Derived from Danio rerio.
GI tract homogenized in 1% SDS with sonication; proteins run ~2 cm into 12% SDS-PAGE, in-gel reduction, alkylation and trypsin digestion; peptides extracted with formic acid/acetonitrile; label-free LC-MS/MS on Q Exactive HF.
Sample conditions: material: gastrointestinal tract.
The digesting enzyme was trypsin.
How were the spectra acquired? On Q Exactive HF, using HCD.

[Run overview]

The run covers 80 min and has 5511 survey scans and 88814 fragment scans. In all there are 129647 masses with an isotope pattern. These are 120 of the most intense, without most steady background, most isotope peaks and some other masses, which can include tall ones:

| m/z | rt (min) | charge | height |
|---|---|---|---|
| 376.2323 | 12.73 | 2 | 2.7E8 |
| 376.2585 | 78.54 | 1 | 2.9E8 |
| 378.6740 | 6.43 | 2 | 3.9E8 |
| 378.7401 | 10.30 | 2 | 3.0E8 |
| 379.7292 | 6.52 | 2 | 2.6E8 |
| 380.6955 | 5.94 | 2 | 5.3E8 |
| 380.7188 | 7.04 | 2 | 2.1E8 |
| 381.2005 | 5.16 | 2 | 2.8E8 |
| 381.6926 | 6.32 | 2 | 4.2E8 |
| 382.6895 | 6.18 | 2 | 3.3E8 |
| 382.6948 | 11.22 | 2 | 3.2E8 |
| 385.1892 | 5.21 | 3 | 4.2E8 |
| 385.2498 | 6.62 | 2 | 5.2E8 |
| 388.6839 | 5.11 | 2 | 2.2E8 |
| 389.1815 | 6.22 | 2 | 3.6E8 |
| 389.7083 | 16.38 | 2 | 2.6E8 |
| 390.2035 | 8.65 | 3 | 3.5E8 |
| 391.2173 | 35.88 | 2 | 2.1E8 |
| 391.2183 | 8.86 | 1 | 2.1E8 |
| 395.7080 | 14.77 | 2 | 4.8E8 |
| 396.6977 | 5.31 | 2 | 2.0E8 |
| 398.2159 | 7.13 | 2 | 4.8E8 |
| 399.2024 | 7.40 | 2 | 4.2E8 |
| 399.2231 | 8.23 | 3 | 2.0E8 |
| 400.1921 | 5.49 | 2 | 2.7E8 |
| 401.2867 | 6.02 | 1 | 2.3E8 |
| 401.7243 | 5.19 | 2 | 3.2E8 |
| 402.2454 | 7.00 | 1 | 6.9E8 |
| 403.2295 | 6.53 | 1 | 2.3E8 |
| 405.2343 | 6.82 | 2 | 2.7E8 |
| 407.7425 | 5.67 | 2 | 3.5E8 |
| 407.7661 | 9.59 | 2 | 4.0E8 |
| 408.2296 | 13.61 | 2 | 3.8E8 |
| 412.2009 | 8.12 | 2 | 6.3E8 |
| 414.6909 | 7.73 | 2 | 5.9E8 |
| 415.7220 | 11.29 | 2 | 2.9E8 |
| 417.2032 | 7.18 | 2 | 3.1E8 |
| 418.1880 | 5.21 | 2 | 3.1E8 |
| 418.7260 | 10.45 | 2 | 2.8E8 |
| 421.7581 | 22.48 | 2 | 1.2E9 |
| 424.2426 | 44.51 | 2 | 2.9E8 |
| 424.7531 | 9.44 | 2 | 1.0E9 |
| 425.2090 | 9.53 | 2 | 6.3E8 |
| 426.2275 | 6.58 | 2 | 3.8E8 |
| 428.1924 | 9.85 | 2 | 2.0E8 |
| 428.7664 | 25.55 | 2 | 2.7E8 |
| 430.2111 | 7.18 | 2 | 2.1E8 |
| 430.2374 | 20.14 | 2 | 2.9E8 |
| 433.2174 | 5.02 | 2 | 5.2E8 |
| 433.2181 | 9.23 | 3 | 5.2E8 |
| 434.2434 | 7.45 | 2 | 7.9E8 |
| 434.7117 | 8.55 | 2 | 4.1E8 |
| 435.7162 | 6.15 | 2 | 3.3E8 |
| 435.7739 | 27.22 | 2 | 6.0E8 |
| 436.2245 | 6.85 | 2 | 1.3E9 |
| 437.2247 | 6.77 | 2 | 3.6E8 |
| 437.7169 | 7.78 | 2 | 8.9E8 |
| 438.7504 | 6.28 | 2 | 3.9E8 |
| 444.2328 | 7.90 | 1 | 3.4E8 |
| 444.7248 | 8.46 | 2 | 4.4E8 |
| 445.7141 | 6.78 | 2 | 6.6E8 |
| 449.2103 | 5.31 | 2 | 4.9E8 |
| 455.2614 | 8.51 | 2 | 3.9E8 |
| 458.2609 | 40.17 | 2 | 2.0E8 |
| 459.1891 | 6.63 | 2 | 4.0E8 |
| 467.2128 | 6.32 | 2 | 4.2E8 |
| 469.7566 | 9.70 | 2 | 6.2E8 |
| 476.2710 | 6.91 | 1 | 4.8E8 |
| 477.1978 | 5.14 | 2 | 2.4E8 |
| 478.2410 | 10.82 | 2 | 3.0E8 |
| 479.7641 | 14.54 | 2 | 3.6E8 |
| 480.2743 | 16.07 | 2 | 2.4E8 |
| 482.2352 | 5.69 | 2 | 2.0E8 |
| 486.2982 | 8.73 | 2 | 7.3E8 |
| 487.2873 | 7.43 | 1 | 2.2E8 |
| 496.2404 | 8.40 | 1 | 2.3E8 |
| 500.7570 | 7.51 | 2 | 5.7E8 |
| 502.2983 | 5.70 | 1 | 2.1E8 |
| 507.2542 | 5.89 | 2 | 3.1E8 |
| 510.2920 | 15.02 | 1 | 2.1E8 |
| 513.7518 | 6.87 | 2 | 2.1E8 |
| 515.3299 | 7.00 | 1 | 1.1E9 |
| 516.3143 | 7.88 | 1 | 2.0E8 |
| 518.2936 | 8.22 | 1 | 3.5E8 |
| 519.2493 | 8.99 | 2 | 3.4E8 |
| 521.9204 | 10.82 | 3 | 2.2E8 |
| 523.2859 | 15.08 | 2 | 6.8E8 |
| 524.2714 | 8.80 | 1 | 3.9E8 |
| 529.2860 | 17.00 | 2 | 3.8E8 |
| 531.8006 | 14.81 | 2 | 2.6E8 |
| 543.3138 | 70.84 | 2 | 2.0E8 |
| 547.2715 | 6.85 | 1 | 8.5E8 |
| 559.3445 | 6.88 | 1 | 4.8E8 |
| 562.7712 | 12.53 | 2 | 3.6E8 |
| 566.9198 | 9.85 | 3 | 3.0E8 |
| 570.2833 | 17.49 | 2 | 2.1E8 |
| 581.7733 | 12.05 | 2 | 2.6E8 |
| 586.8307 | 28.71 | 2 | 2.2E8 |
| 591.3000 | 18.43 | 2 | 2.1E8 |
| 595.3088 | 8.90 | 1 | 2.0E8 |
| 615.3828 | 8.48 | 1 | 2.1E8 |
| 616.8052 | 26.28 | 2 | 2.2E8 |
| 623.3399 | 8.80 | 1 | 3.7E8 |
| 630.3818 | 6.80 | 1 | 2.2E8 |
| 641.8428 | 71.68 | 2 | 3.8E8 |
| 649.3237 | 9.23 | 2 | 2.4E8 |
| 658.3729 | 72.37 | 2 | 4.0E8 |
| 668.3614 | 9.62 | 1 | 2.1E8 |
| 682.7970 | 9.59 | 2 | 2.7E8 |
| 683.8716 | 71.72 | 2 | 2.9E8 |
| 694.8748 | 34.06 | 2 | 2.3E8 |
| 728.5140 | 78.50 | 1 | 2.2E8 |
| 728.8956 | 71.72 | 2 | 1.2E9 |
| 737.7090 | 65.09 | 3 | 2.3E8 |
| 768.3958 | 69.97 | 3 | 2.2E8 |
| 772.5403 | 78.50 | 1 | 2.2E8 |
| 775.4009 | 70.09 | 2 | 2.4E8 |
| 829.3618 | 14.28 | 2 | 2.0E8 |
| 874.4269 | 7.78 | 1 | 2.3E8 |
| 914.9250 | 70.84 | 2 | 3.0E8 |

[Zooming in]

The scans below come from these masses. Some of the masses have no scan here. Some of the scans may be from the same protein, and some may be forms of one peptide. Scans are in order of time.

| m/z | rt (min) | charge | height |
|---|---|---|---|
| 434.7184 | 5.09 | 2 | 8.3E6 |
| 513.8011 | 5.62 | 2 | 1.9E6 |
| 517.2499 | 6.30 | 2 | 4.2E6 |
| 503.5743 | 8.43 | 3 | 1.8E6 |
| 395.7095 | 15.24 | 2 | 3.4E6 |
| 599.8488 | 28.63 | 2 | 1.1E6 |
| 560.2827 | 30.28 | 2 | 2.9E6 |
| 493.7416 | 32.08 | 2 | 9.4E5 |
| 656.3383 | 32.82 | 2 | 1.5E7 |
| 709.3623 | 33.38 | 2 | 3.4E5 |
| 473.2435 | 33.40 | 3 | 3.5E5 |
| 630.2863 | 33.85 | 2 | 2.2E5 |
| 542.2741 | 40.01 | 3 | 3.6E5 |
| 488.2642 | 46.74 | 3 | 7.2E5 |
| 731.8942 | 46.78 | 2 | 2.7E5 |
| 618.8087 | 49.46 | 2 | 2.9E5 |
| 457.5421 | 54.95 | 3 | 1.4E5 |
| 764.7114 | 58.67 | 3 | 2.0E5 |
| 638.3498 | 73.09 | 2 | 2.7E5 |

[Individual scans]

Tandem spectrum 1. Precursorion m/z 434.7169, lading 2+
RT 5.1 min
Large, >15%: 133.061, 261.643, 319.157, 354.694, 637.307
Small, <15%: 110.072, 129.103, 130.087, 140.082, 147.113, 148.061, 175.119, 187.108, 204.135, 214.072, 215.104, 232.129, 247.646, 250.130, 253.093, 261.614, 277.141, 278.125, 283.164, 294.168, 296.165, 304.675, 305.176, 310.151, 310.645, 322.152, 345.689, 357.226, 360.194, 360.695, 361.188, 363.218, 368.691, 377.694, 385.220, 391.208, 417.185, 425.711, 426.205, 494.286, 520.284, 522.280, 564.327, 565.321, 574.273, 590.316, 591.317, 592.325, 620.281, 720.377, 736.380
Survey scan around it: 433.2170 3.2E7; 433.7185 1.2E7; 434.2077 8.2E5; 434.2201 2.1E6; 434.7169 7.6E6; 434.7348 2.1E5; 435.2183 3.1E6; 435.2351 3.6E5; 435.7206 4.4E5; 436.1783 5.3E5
Labelled peaks:
133.06,y1+ +N
232.13,y2+ +V
385.22,b3+ +RVE
522.28,b4+ +H
261.64,b4++
637.31,b5+ +D
319.16,b5++
736.38,b6+ +V
368.69,b6++
215.10,y2-NH3+
620.28,b5-NH3+
310.15,b5-H2O++
310.65,b5-NH3++
357.23,a3+
494.29,a4+
425.71,precursor-H2O++
426.21,precursor-NH3++
253.09,internal HD
110.07,Imm-H
Proposed sequence: RVEHDVN
Match probability: 0.85
Next best: none of these - 0.15

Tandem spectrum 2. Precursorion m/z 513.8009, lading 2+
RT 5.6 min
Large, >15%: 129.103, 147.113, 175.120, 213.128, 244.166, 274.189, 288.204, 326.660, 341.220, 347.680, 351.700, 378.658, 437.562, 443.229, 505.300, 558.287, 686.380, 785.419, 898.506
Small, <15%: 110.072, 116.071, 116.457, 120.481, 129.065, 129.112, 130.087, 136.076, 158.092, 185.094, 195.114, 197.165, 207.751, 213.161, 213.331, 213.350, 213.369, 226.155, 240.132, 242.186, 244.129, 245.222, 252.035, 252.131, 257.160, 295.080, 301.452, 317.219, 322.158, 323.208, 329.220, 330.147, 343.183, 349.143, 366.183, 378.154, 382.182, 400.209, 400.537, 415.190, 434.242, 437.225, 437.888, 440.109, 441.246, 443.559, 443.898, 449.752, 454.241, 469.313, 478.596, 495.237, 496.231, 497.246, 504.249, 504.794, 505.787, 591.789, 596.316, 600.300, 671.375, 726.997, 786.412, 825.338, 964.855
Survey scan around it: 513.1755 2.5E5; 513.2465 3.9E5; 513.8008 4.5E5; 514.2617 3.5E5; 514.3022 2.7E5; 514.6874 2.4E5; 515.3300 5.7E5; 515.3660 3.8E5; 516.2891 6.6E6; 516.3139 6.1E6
Labelled peaks:
147.11,y1+ +K
244.17,y2+ +P
341.22,y3+ +P
469.31,y4+ +K
671.38,y6+ +SD
785.42,y7+ +N
898.51,y8+ +L
449.75,y8++
242.19,b2+ +KL
558.29,b5+ +NSD
686.38,b6+ +K
129.10,y1-H2O+
130.09,y1-NH3+
226.16,y2-H2O+
323.21,y3-H2O+
213.13,b4-H2O++
504.79,precursor-H2O++
Proposed sequence: KLNSDKPPK
Match probability: 0.99

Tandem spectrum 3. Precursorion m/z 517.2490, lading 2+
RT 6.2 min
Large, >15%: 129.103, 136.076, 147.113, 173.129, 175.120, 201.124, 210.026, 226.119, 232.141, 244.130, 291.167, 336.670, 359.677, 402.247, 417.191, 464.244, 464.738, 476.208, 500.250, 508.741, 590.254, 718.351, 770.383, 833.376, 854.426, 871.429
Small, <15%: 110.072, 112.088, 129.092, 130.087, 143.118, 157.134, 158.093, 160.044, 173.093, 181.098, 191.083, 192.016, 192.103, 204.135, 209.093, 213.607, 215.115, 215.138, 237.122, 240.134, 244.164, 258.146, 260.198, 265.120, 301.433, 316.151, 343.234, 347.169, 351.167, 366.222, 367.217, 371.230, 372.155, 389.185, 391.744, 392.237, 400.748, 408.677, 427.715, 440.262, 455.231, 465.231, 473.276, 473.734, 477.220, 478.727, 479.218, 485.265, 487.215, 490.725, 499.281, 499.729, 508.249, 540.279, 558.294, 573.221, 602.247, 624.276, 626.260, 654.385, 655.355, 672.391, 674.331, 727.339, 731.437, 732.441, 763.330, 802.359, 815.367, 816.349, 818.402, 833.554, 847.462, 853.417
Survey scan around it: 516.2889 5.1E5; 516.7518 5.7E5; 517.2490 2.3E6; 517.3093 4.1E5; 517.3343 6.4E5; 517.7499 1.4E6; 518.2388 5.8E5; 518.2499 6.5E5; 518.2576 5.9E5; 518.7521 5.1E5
Labelled peaks:
175.12,y1+ +R
232.14,y2+ +G
347.17,y3+ +D
476.21,y4+ +E
590.25,y5+ +N
718.35,y6+ +K
359.68,y6++
833.38,y7+ +D
417.19,y7++
473.73,y8++ +L
201.12,b2+ +SL
316.15,b3+ +D
558.29,b5+ +KN
802.36,b7+ +ED
158.09,y1-NH3+
215.12,y2-NH3+
351.17,y6-NH3++
815.37,y7-H2O+
816.35,y7-NH3+
408.68,y7-NH3++
540.28,b5-H2O+
173.13,a2+
508.25,precursor-H2O++
508.74,precursor-NH3++
244.13,internal DK
487.22,internal DKNE
112.09,Imm-R-NH3
Proposed sequence: SLDKNEDGR
Match probability: 0.99

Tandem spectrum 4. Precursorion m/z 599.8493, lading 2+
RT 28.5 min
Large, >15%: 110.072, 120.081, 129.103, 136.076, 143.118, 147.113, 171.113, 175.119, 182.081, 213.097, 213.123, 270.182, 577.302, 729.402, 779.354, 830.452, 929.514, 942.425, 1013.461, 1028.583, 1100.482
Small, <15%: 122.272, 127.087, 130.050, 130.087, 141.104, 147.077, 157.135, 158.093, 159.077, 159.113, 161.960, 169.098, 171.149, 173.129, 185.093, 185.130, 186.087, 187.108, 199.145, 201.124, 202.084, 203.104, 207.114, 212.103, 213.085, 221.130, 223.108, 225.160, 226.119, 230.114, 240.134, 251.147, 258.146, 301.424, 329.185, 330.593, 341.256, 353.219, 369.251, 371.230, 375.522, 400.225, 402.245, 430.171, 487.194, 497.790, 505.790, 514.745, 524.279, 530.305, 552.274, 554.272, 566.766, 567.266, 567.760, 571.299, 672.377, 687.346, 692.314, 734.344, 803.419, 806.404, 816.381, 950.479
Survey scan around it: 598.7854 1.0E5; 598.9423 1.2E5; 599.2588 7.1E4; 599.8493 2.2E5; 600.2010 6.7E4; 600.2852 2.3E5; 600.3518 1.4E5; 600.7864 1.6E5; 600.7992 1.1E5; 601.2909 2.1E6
Labelled peaks:
175.12,y1+ +R
402.25,y4+ +GLG
530.31,y5+ +Q
672.38,y7+ +AA
729.40,y8+ +G
830.45,y9+ +T
929.51,y10+ +V
1028.58,y11+ +V
171.11,b2+ +VA
270.18,b3+ +V
369.25,b4+ +V
158.09,y1-NH3+
505.79,y11-H2O++
143.12,a2+
341.26,a4+
212.10,internal TGA-H2O
230.11,internal TGA
240.13,internal VTG-H2O
258.15,internal VTG
329.19,internal VTGA
371.23,internal AVVT
Proposed sequence: VAVVTGAAQGLGR
Match probability: 0.99

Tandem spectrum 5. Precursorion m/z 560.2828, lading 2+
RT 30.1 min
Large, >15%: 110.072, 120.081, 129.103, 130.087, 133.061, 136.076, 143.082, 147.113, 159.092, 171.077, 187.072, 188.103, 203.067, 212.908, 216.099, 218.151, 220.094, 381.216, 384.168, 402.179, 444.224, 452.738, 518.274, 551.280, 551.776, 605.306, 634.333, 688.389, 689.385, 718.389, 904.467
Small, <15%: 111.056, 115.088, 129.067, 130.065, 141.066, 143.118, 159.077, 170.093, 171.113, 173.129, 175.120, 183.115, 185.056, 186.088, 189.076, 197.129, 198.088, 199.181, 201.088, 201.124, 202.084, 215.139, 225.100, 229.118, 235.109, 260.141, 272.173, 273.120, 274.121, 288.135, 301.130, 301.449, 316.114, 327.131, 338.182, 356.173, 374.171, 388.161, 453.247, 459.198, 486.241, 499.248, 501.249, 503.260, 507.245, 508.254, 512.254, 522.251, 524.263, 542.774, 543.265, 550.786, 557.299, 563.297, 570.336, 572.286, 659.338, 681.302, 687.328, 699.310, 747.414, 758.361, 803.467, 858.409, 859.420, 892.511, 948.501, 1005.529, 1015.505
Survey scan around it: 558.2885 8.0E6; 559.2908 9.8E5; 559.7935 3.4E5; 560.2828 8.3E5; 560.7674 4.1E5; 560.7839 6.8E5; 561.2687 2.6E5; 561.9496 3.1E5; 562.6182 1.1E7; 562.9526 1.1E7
Labelled peaks:
147.11,y1+ +K
218.15,y2+ +A
381.22,y3+ +Y
518.27,y4+ +H
605.31,y5+ +S
718.39,y6+ +L
904.47,y7+ +W
452.74,y7++
503.26,y8++ +T
216.10,b2+ +NT
402.18,b3+ +W
129.10,y1-H2O+
130.09,y1-NH3+
201.12,y2-NH3+
501.25,y4-NH3+
444.22,y7-NH3++
198.09,b2-H2O+
384.17,b3-H2O+
188.10,a2+
551.28,precursor-H2O++
551.78,precursor-NH3++
225.10,internal SH
235.11,internal YA
260.14,internal TW-CO
288.14,internal TW
301.13,internal HY
338.18,internal LSH
388.16,internal SHY
459.20,internal SHYA
524.26,internal WLSH
110.07,Imm-H
136.08,Imm-Y
159.09,Imm-W
Proposed sequence: NTWLSHYAK
Match probability: 0.99

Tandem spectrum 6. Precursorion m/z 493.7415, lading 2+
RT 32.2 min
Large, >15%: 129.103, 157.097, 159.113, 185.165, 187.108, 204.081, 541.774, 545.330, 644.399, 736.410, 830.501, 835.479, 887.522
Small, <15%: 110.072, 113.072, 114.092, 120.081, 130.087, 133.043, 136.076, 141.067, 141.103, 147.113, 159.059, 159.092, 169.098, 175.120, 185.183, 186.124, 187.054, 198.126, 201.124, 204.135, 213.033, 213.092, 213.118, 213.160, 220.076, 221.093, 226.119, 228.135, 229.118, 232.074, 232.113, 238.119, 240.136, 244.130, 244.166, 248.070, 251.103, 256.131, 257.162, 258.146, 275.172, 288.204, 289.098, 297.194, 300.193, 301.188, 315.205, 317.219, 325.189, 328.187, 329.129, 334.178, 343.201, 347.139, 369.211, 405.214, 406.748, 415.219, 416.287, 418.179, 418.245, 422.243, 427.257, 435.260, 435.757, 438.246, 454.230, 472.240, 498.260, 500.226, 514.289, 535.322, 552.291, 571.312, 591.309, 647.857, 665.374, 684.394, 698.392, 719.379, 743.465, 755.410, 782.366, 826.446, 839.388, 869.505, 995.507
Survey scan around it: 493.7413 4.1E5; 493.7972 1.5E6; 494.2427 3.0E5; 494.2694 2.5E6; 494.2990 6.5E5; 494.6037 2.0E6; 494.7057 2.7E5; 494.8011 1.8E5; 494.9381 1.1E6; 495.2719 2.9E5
Labelled peaks:
147.11,y1+ +K
275.17,y2+ +Q
422.24,y3+ +F
535.32,y4+ +L
698.39,y5+ +Y
755.41,y6+ +G
826.45,y7+ +A
232.07,b2+ +C[Carbamidomethyl]A
289.10,b3+ +G
129.10,y1-H2O+
130.09,y1-NH3+
257.16,y2-H2O+
258.15,y2-NH3+
405.21,y3-NH3+
133.04,a1+
204.08,a2+
120.08,Imm-F
136.08,Imm-Y
Proposed sequence: C[Carbamidomethyl]AGYLFQK
Match probability: 0.90

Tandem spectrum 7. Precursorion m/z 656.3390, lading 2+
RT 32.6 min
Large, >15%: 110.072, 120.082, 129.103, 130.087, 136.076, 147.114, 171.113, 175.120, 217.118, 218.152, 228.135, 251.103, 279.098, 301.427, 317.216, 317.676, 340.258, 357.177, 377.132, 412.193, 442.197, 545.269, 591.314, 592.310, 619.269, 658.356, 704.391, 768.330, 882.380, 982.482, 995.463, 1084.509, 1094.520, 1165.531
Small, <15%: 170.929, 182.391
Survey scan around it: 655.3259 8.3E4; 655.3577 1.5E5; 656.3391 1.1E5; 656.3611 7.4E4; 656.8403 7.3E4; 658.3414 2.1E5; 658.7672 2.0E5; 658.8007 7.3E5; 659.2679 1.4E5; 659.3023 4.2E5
Labelled peaks: none
Proposed sequence: no confident match

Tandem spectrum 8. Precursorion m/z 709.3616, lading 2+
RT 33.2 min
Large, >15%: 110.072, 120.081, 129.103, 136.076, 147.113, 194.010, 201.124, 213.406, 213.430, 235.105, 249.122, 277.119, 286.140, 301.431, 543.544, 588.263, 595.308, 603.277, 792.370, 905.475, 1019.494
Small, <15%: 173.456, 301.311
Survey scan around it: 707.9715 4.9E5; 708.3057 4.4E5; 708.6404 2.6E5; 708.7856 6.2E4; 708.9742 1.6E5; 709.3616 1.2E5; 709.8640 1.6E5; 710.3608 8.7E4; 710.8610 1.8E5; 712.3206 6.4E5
Labelled peaks:
147.11,y1+ +K
792.37,y7+
905.48,y8+ +L
1019.49,y9+ +N
595.31,y11++ +GI
286.14,b3+ +DLG
129.10,y1-H2O+
201.12,a2+
Proposed sequence: DLGINLSDKDAEK
Match probability: 0.99

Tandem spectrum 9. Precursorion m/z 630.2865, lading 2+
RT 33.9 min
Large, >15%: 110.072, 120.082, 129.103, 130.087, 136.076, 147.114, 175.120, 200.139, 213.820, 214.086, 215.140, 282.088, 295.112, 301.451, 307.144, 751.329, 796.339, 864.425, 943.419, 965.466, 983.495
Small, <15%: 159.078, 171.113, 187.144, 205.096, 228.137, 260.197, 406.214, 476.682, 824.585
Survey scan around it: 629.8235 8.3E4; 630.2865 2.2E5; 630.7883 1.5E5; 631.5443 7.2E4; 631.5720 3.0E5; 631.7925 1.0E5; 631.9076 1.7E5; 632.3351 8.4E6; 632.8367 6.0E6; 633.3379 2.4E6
Labelled peaks:
147.11,y1+ +K
307.14,y2+ +C[Carbamidomethyl]
406.21,y3+ +V
751.33,y6+ +TDE
864.43,y7+ +L
965.47,y8+ +T
295.11,b2+ +FM[Oxidation]
129.10,y1-H2O+
130.09,y1-NH3+
120.08,Imm-F
Proposed sequence: FM[Oxidation]TLTDEVC[Carbamidomethyl]K
Match probability: 0.95

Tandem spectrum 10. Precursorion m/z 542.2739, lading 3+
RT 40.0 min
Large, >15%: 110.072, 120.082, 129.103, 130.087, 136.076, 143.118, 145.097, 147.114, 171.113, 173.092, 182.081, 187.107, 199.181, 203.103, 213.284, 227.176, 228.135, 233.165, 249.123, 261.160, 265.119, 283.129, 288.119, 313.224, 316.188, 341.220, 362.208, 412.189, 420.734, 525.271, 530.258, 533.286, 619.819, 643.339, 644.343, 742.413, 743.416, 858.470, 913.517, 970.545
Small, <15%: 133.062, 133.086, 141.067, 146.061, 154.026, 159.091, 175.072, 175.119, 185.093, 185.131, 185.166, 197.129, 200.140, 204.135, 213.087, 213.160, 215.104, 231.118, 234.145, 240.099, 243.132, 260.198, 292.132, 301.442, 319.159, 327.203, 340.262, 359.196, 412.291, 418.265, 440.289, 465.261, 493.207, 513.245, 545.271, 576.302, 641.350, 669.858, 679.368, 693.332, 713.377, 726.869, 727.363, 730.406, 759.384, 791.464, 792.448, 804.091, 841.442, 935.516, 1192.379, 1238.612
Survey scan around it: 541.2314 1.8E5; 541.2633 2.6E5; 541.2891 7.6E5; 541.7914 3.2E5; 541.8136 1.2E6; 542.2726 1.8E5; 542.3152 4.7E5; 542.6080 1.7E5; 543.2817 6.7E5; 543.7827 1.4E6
Labelled peaks:
147.11,y1+ +K
260.20,y2+ +L
935.52,y8+
576.30,y10++ +SE
1238.61,y11+ +S
619.82,y11++
726.87,y13++ +DV
173.09,b2+ +TA
288.12,b3+ +D
129.10,y1-H2O+
130.09,y1-NH3+
145.10,a2+
120.08,Imm-F
Proposed sequence: TADVSSEEDFKGVLK
Match probability: 0.90

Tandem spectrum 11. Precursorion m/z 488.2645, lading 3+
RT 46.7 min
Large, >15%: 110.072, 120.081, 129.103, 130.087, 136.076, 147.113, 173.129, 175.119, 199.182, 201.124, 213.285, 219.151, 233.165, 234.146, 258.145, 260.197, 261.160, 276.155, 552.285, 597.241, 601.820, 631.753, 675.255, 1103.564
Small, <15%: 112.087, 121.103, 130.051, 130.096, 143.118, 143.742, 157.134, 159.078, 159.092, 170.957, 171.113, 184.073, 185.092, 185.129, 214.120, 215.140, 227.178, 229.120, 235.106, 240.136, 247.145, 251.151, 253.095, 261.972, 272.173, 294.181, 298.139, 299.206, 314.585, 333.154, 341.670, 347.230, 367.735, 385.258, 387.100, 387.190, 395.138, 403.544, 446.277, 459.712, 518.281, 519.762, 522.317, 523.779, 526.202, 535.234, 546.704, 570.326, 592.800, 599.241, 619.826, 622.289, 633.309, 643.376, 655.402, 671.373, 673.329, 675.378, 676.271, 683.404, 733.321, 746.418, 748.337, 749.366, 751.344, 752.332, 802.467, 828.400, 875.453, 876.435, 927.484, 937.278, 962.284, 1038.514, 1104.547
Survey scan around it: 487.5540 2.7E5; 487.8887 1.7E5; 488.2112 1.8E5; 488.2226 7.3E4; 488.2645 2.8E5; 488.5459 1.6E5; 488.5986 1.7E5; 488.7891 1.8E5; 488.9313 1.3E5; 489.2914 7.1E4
Labelled peaks:
147.11,y1+ +K
276.16,y2+ +E
518.28,y4+ +IE
633.31,y5+ +D
748.34,y6+ +D
876.44,y7+ +K
523.78,y9++ +GL
1103.56,y10+ +G
552.29,y10++
601.82,y11++ +V
261.16,b2+ +IF
129.10,y1-H2O+
130.09,y1-NH3+
258.15,y2-H2O+
387.19,y3-H2O+
927.48,b9-H2O+
233.17,a2+
214.12,internal VGG
299.21,internal GLK
120.08,Imm-F
Proposed sequence: IFVGGLKDDIEEK
Match probability: 0.99
Another precursor seems to contribute: SWHDALEDC[Carbamidomethyl]ISK, charge 3, m/z 487.55; its peaks: y2+ 234.15, y3+ 347.23, b4+ 526.20, b5+ 597.24, y5+ 622.29

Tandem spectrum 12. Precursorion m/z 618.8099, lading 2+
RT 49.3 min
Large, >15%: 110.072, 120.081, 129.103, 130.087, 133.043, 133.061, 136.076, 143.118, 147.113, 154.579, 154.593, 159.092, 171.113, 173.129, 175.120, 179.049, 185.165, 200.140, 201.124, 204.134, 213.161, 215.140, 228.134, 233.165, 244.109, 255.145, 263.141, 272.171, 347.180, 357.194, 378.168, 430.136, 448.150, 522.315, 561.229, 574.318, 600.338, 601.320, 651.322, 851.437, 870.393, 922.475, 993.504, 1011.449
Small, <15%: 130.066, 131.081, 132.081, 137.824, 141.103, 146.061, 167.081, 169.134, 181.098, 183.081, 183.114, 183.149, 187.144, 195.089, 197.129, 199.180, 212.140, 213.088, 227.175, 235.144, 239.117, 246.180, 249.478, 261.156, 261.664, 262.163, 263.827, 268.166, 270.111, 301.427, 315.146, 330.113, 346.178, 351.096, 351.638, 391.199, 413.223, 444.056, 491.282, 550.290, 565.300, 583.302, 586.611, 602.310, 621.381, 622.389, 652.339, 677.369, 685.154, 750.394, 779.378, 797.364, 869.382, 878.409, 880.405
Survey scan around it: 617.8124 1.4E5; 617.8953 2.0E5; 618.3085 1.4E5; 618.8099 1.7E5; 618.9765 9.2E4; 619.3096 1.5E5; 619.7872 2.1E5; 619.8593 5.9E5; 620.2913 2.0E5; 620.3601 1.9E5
Labelled peaks:
175.12,y1+ +R
651.32,y5+
750.39,y6+ +V
851.44,y7+ +T
922.48,y8+ +A
993.50,y9+ +A
244.11,b2+ +GW
315.15,b3+ +A
120.08,Imm-F
159.09,Imm-W
Proposed sequence: GWAATVTFNNR
Match probability: 0.90

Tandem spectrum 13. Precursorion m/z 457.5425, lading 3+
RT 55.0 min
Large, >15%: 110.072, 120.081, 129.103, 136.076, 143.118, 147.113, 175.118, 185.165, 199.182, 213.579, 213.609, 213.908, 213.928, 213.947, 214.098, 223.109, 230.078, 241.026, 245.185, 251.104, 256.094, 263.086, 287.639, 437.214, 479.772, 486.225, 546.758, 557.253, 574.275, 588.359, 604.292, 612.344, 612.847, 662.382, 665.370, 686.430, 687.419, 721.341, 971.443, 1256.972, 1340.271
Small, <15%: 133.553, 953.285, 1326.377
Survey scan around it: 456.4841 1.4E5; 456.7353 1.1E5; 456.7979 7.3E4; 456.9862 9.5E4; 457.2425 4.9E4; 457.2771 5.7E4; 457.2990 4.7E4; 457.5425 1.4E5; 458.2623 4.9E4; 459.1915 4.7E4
Labelled peaks:
175.12,y1+ +R
437.21,y3+ +FD
574.28,y4+ +H
287.64,y4++
721.34,y5+ +F
971.44,y7+ +SY
486.23,y7++
230.08,b2+ +DN
557.25,y4-NH3+
110.07,Imm-H
120.08,Imm-F
136.08,Imm-Y
Proposed sequence: DNAVSYFHFDR
Match probability: 0.99

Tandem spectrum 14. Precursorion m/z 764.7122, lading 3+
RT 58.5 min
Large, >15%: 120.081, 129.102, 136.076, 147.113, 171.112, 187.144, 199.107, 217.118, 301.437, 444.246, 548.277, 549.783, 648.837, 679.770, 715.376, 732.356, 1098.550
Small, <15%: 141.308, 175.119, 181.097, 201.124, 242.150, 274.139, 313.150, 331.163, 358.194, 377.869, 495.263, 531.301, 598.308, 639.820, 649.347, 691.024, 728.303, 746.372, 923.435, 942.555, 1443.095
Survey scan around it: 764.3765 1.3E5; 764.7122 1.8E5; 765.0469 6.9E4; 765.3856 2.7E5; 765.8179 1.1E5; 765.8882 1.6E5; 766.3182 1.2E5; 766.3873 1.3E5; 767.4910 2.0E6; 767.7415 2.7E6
Labelled peaks: none
Proposed sequence: unidentified

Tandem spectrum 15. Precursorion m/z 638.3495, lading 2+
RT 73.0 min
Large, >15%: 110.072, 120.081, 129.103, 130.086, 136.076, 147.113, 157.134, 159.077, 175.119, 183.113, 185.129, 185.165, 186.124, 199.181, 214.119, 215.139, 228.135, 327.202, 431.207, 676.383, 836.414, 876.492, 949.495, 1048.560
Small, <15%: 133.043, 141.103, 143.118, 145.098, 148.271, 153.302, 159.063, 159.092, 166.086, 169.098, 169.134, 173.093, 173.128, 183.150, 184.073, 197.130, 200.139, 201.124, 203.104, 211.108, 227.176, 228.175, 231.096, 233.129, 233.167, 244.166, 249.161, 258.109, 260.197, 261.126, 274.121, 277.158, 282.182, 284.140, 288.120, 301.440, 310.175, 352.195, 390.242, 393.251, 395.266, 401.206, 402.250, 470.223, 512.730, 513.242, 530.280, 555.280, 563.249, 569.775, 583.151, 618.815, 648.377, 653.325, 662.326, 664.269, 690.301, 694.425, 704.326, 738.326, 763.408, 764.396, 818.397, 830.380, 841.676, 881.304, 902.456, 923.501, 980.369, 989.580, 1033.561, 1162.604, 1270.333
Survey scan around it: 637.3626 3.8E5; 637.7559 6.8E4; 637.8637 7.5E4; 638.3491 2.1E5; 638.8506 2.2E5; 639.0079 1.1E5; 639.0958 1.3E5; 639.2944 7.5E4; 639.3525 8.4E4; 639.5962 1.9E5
Labelled peaks:
147.11,y1+ +K
393.25,y3+ +FV
676.38,y5+ +PW
836.41,y6+ +C[Carbamidomethyl]
949.50,y7+ +L
1048.56,y8+ +V
1162.60,y9+ +N
228.14,b2+ +IN
327.20,b3+ +V
129.10,y1-H2O+
130.09,y1-NH3+
211.11,b2-NH3+
310.18,b3-NH3+
200.14,a2+
431.21,internal PWF
530.28,internal PWFV
120.08,Imm-F
133.04,Imm-C(cam)
159.09,Imm-W
Proposed sequence: INVLC[Carbamidomethyl]PWFVK
Match probability: 0.99

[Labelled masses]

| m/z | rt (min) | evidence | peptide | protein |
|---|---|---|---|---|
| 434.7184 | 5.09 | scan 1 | RVEHDVN | fundc2 |
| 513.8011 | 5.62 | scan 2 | KLNSDKPPK | fundc2 |
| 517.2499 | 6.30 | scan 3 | SLDKNEDGR | slc25a24 |
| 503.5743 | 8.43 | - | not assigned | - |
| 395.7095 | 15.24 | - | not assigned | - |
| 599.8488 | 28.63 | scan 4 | VAVVTGAAQGLGR | 15-hydroxyprostaglandin dehydrogenase [NAD(+)] (Q7ZTX3) |
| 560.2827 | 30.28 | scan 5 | NTWLSHYAK | slc25a24 |
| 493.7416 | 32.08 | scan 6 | C[Carbamidomethyl]AGYLFQK | fundc2 |
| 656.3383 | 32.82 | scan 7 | not assigned | - |
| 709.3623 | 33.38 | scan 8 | DLGINLSDKDAEK | slc25a24 |
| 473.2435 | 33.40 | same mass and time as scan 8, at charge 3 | DLGINLSDKDAEK | slc25a24 |
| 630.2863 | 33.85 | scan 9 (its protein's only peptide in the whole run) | FM[Oxidation]TLTDEVC[Carbamidomethyl]K | ugt2a4 (rests on one peptide) |
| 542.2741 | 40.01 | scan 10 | TADVSSEEDFKGVLK | 15-hydroxyprostaglandin dehydrogenase [NAD(+)] (Q7ZTX3) |
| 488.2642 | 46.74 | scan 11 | IFVGGLKDDIEEK | hnrnpa0b |
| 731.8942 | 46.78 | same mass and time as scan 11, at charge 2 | IFVGGLKDDIEEK | hnrnpa0b |
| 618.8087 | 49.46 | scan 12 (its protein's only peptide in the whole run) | GWAATVTFNNR | pfas (rests on one peptide) |
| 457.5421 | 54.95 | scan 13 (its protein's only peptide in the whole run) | DNAVSYFHFDR | sult1st2 (or a close relative) (rests on one peptide) |
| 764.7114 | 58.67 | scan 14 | not assigned | - |
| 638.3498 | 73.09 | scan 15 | INVLC[Carbamidomethyl]PWFVK | 15-hydroxyprostaglandin dehydrogenase [NAD(+)] (Q7ZTX3) |

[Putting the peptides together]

- Scans 1, 2 and 6: 3 peptides of FUN14 domain-containing protein 2 (fundc2, A0A0R4ITL8). These scans cover residues 55-62, 93-99 and 106-114 of its 147 residues.
- Scans 3, 5 and 8: 3 peptides of Mitochondrial adenyl nucleotide antiporter SLC25A24 (slc25a24, Q66L49). These scans cover residues 98-106, 118-130 and 371-379 of its 477 residues.
- Scans 4, 10 and 15: 3 peptides of 15-hydroxyprostaglandin dehydrogenase [NAD(+)] (zgc:56585, Q7ZTX3). These scans cover residues 7-19, 62-76 and 178-187 of its 270 residues.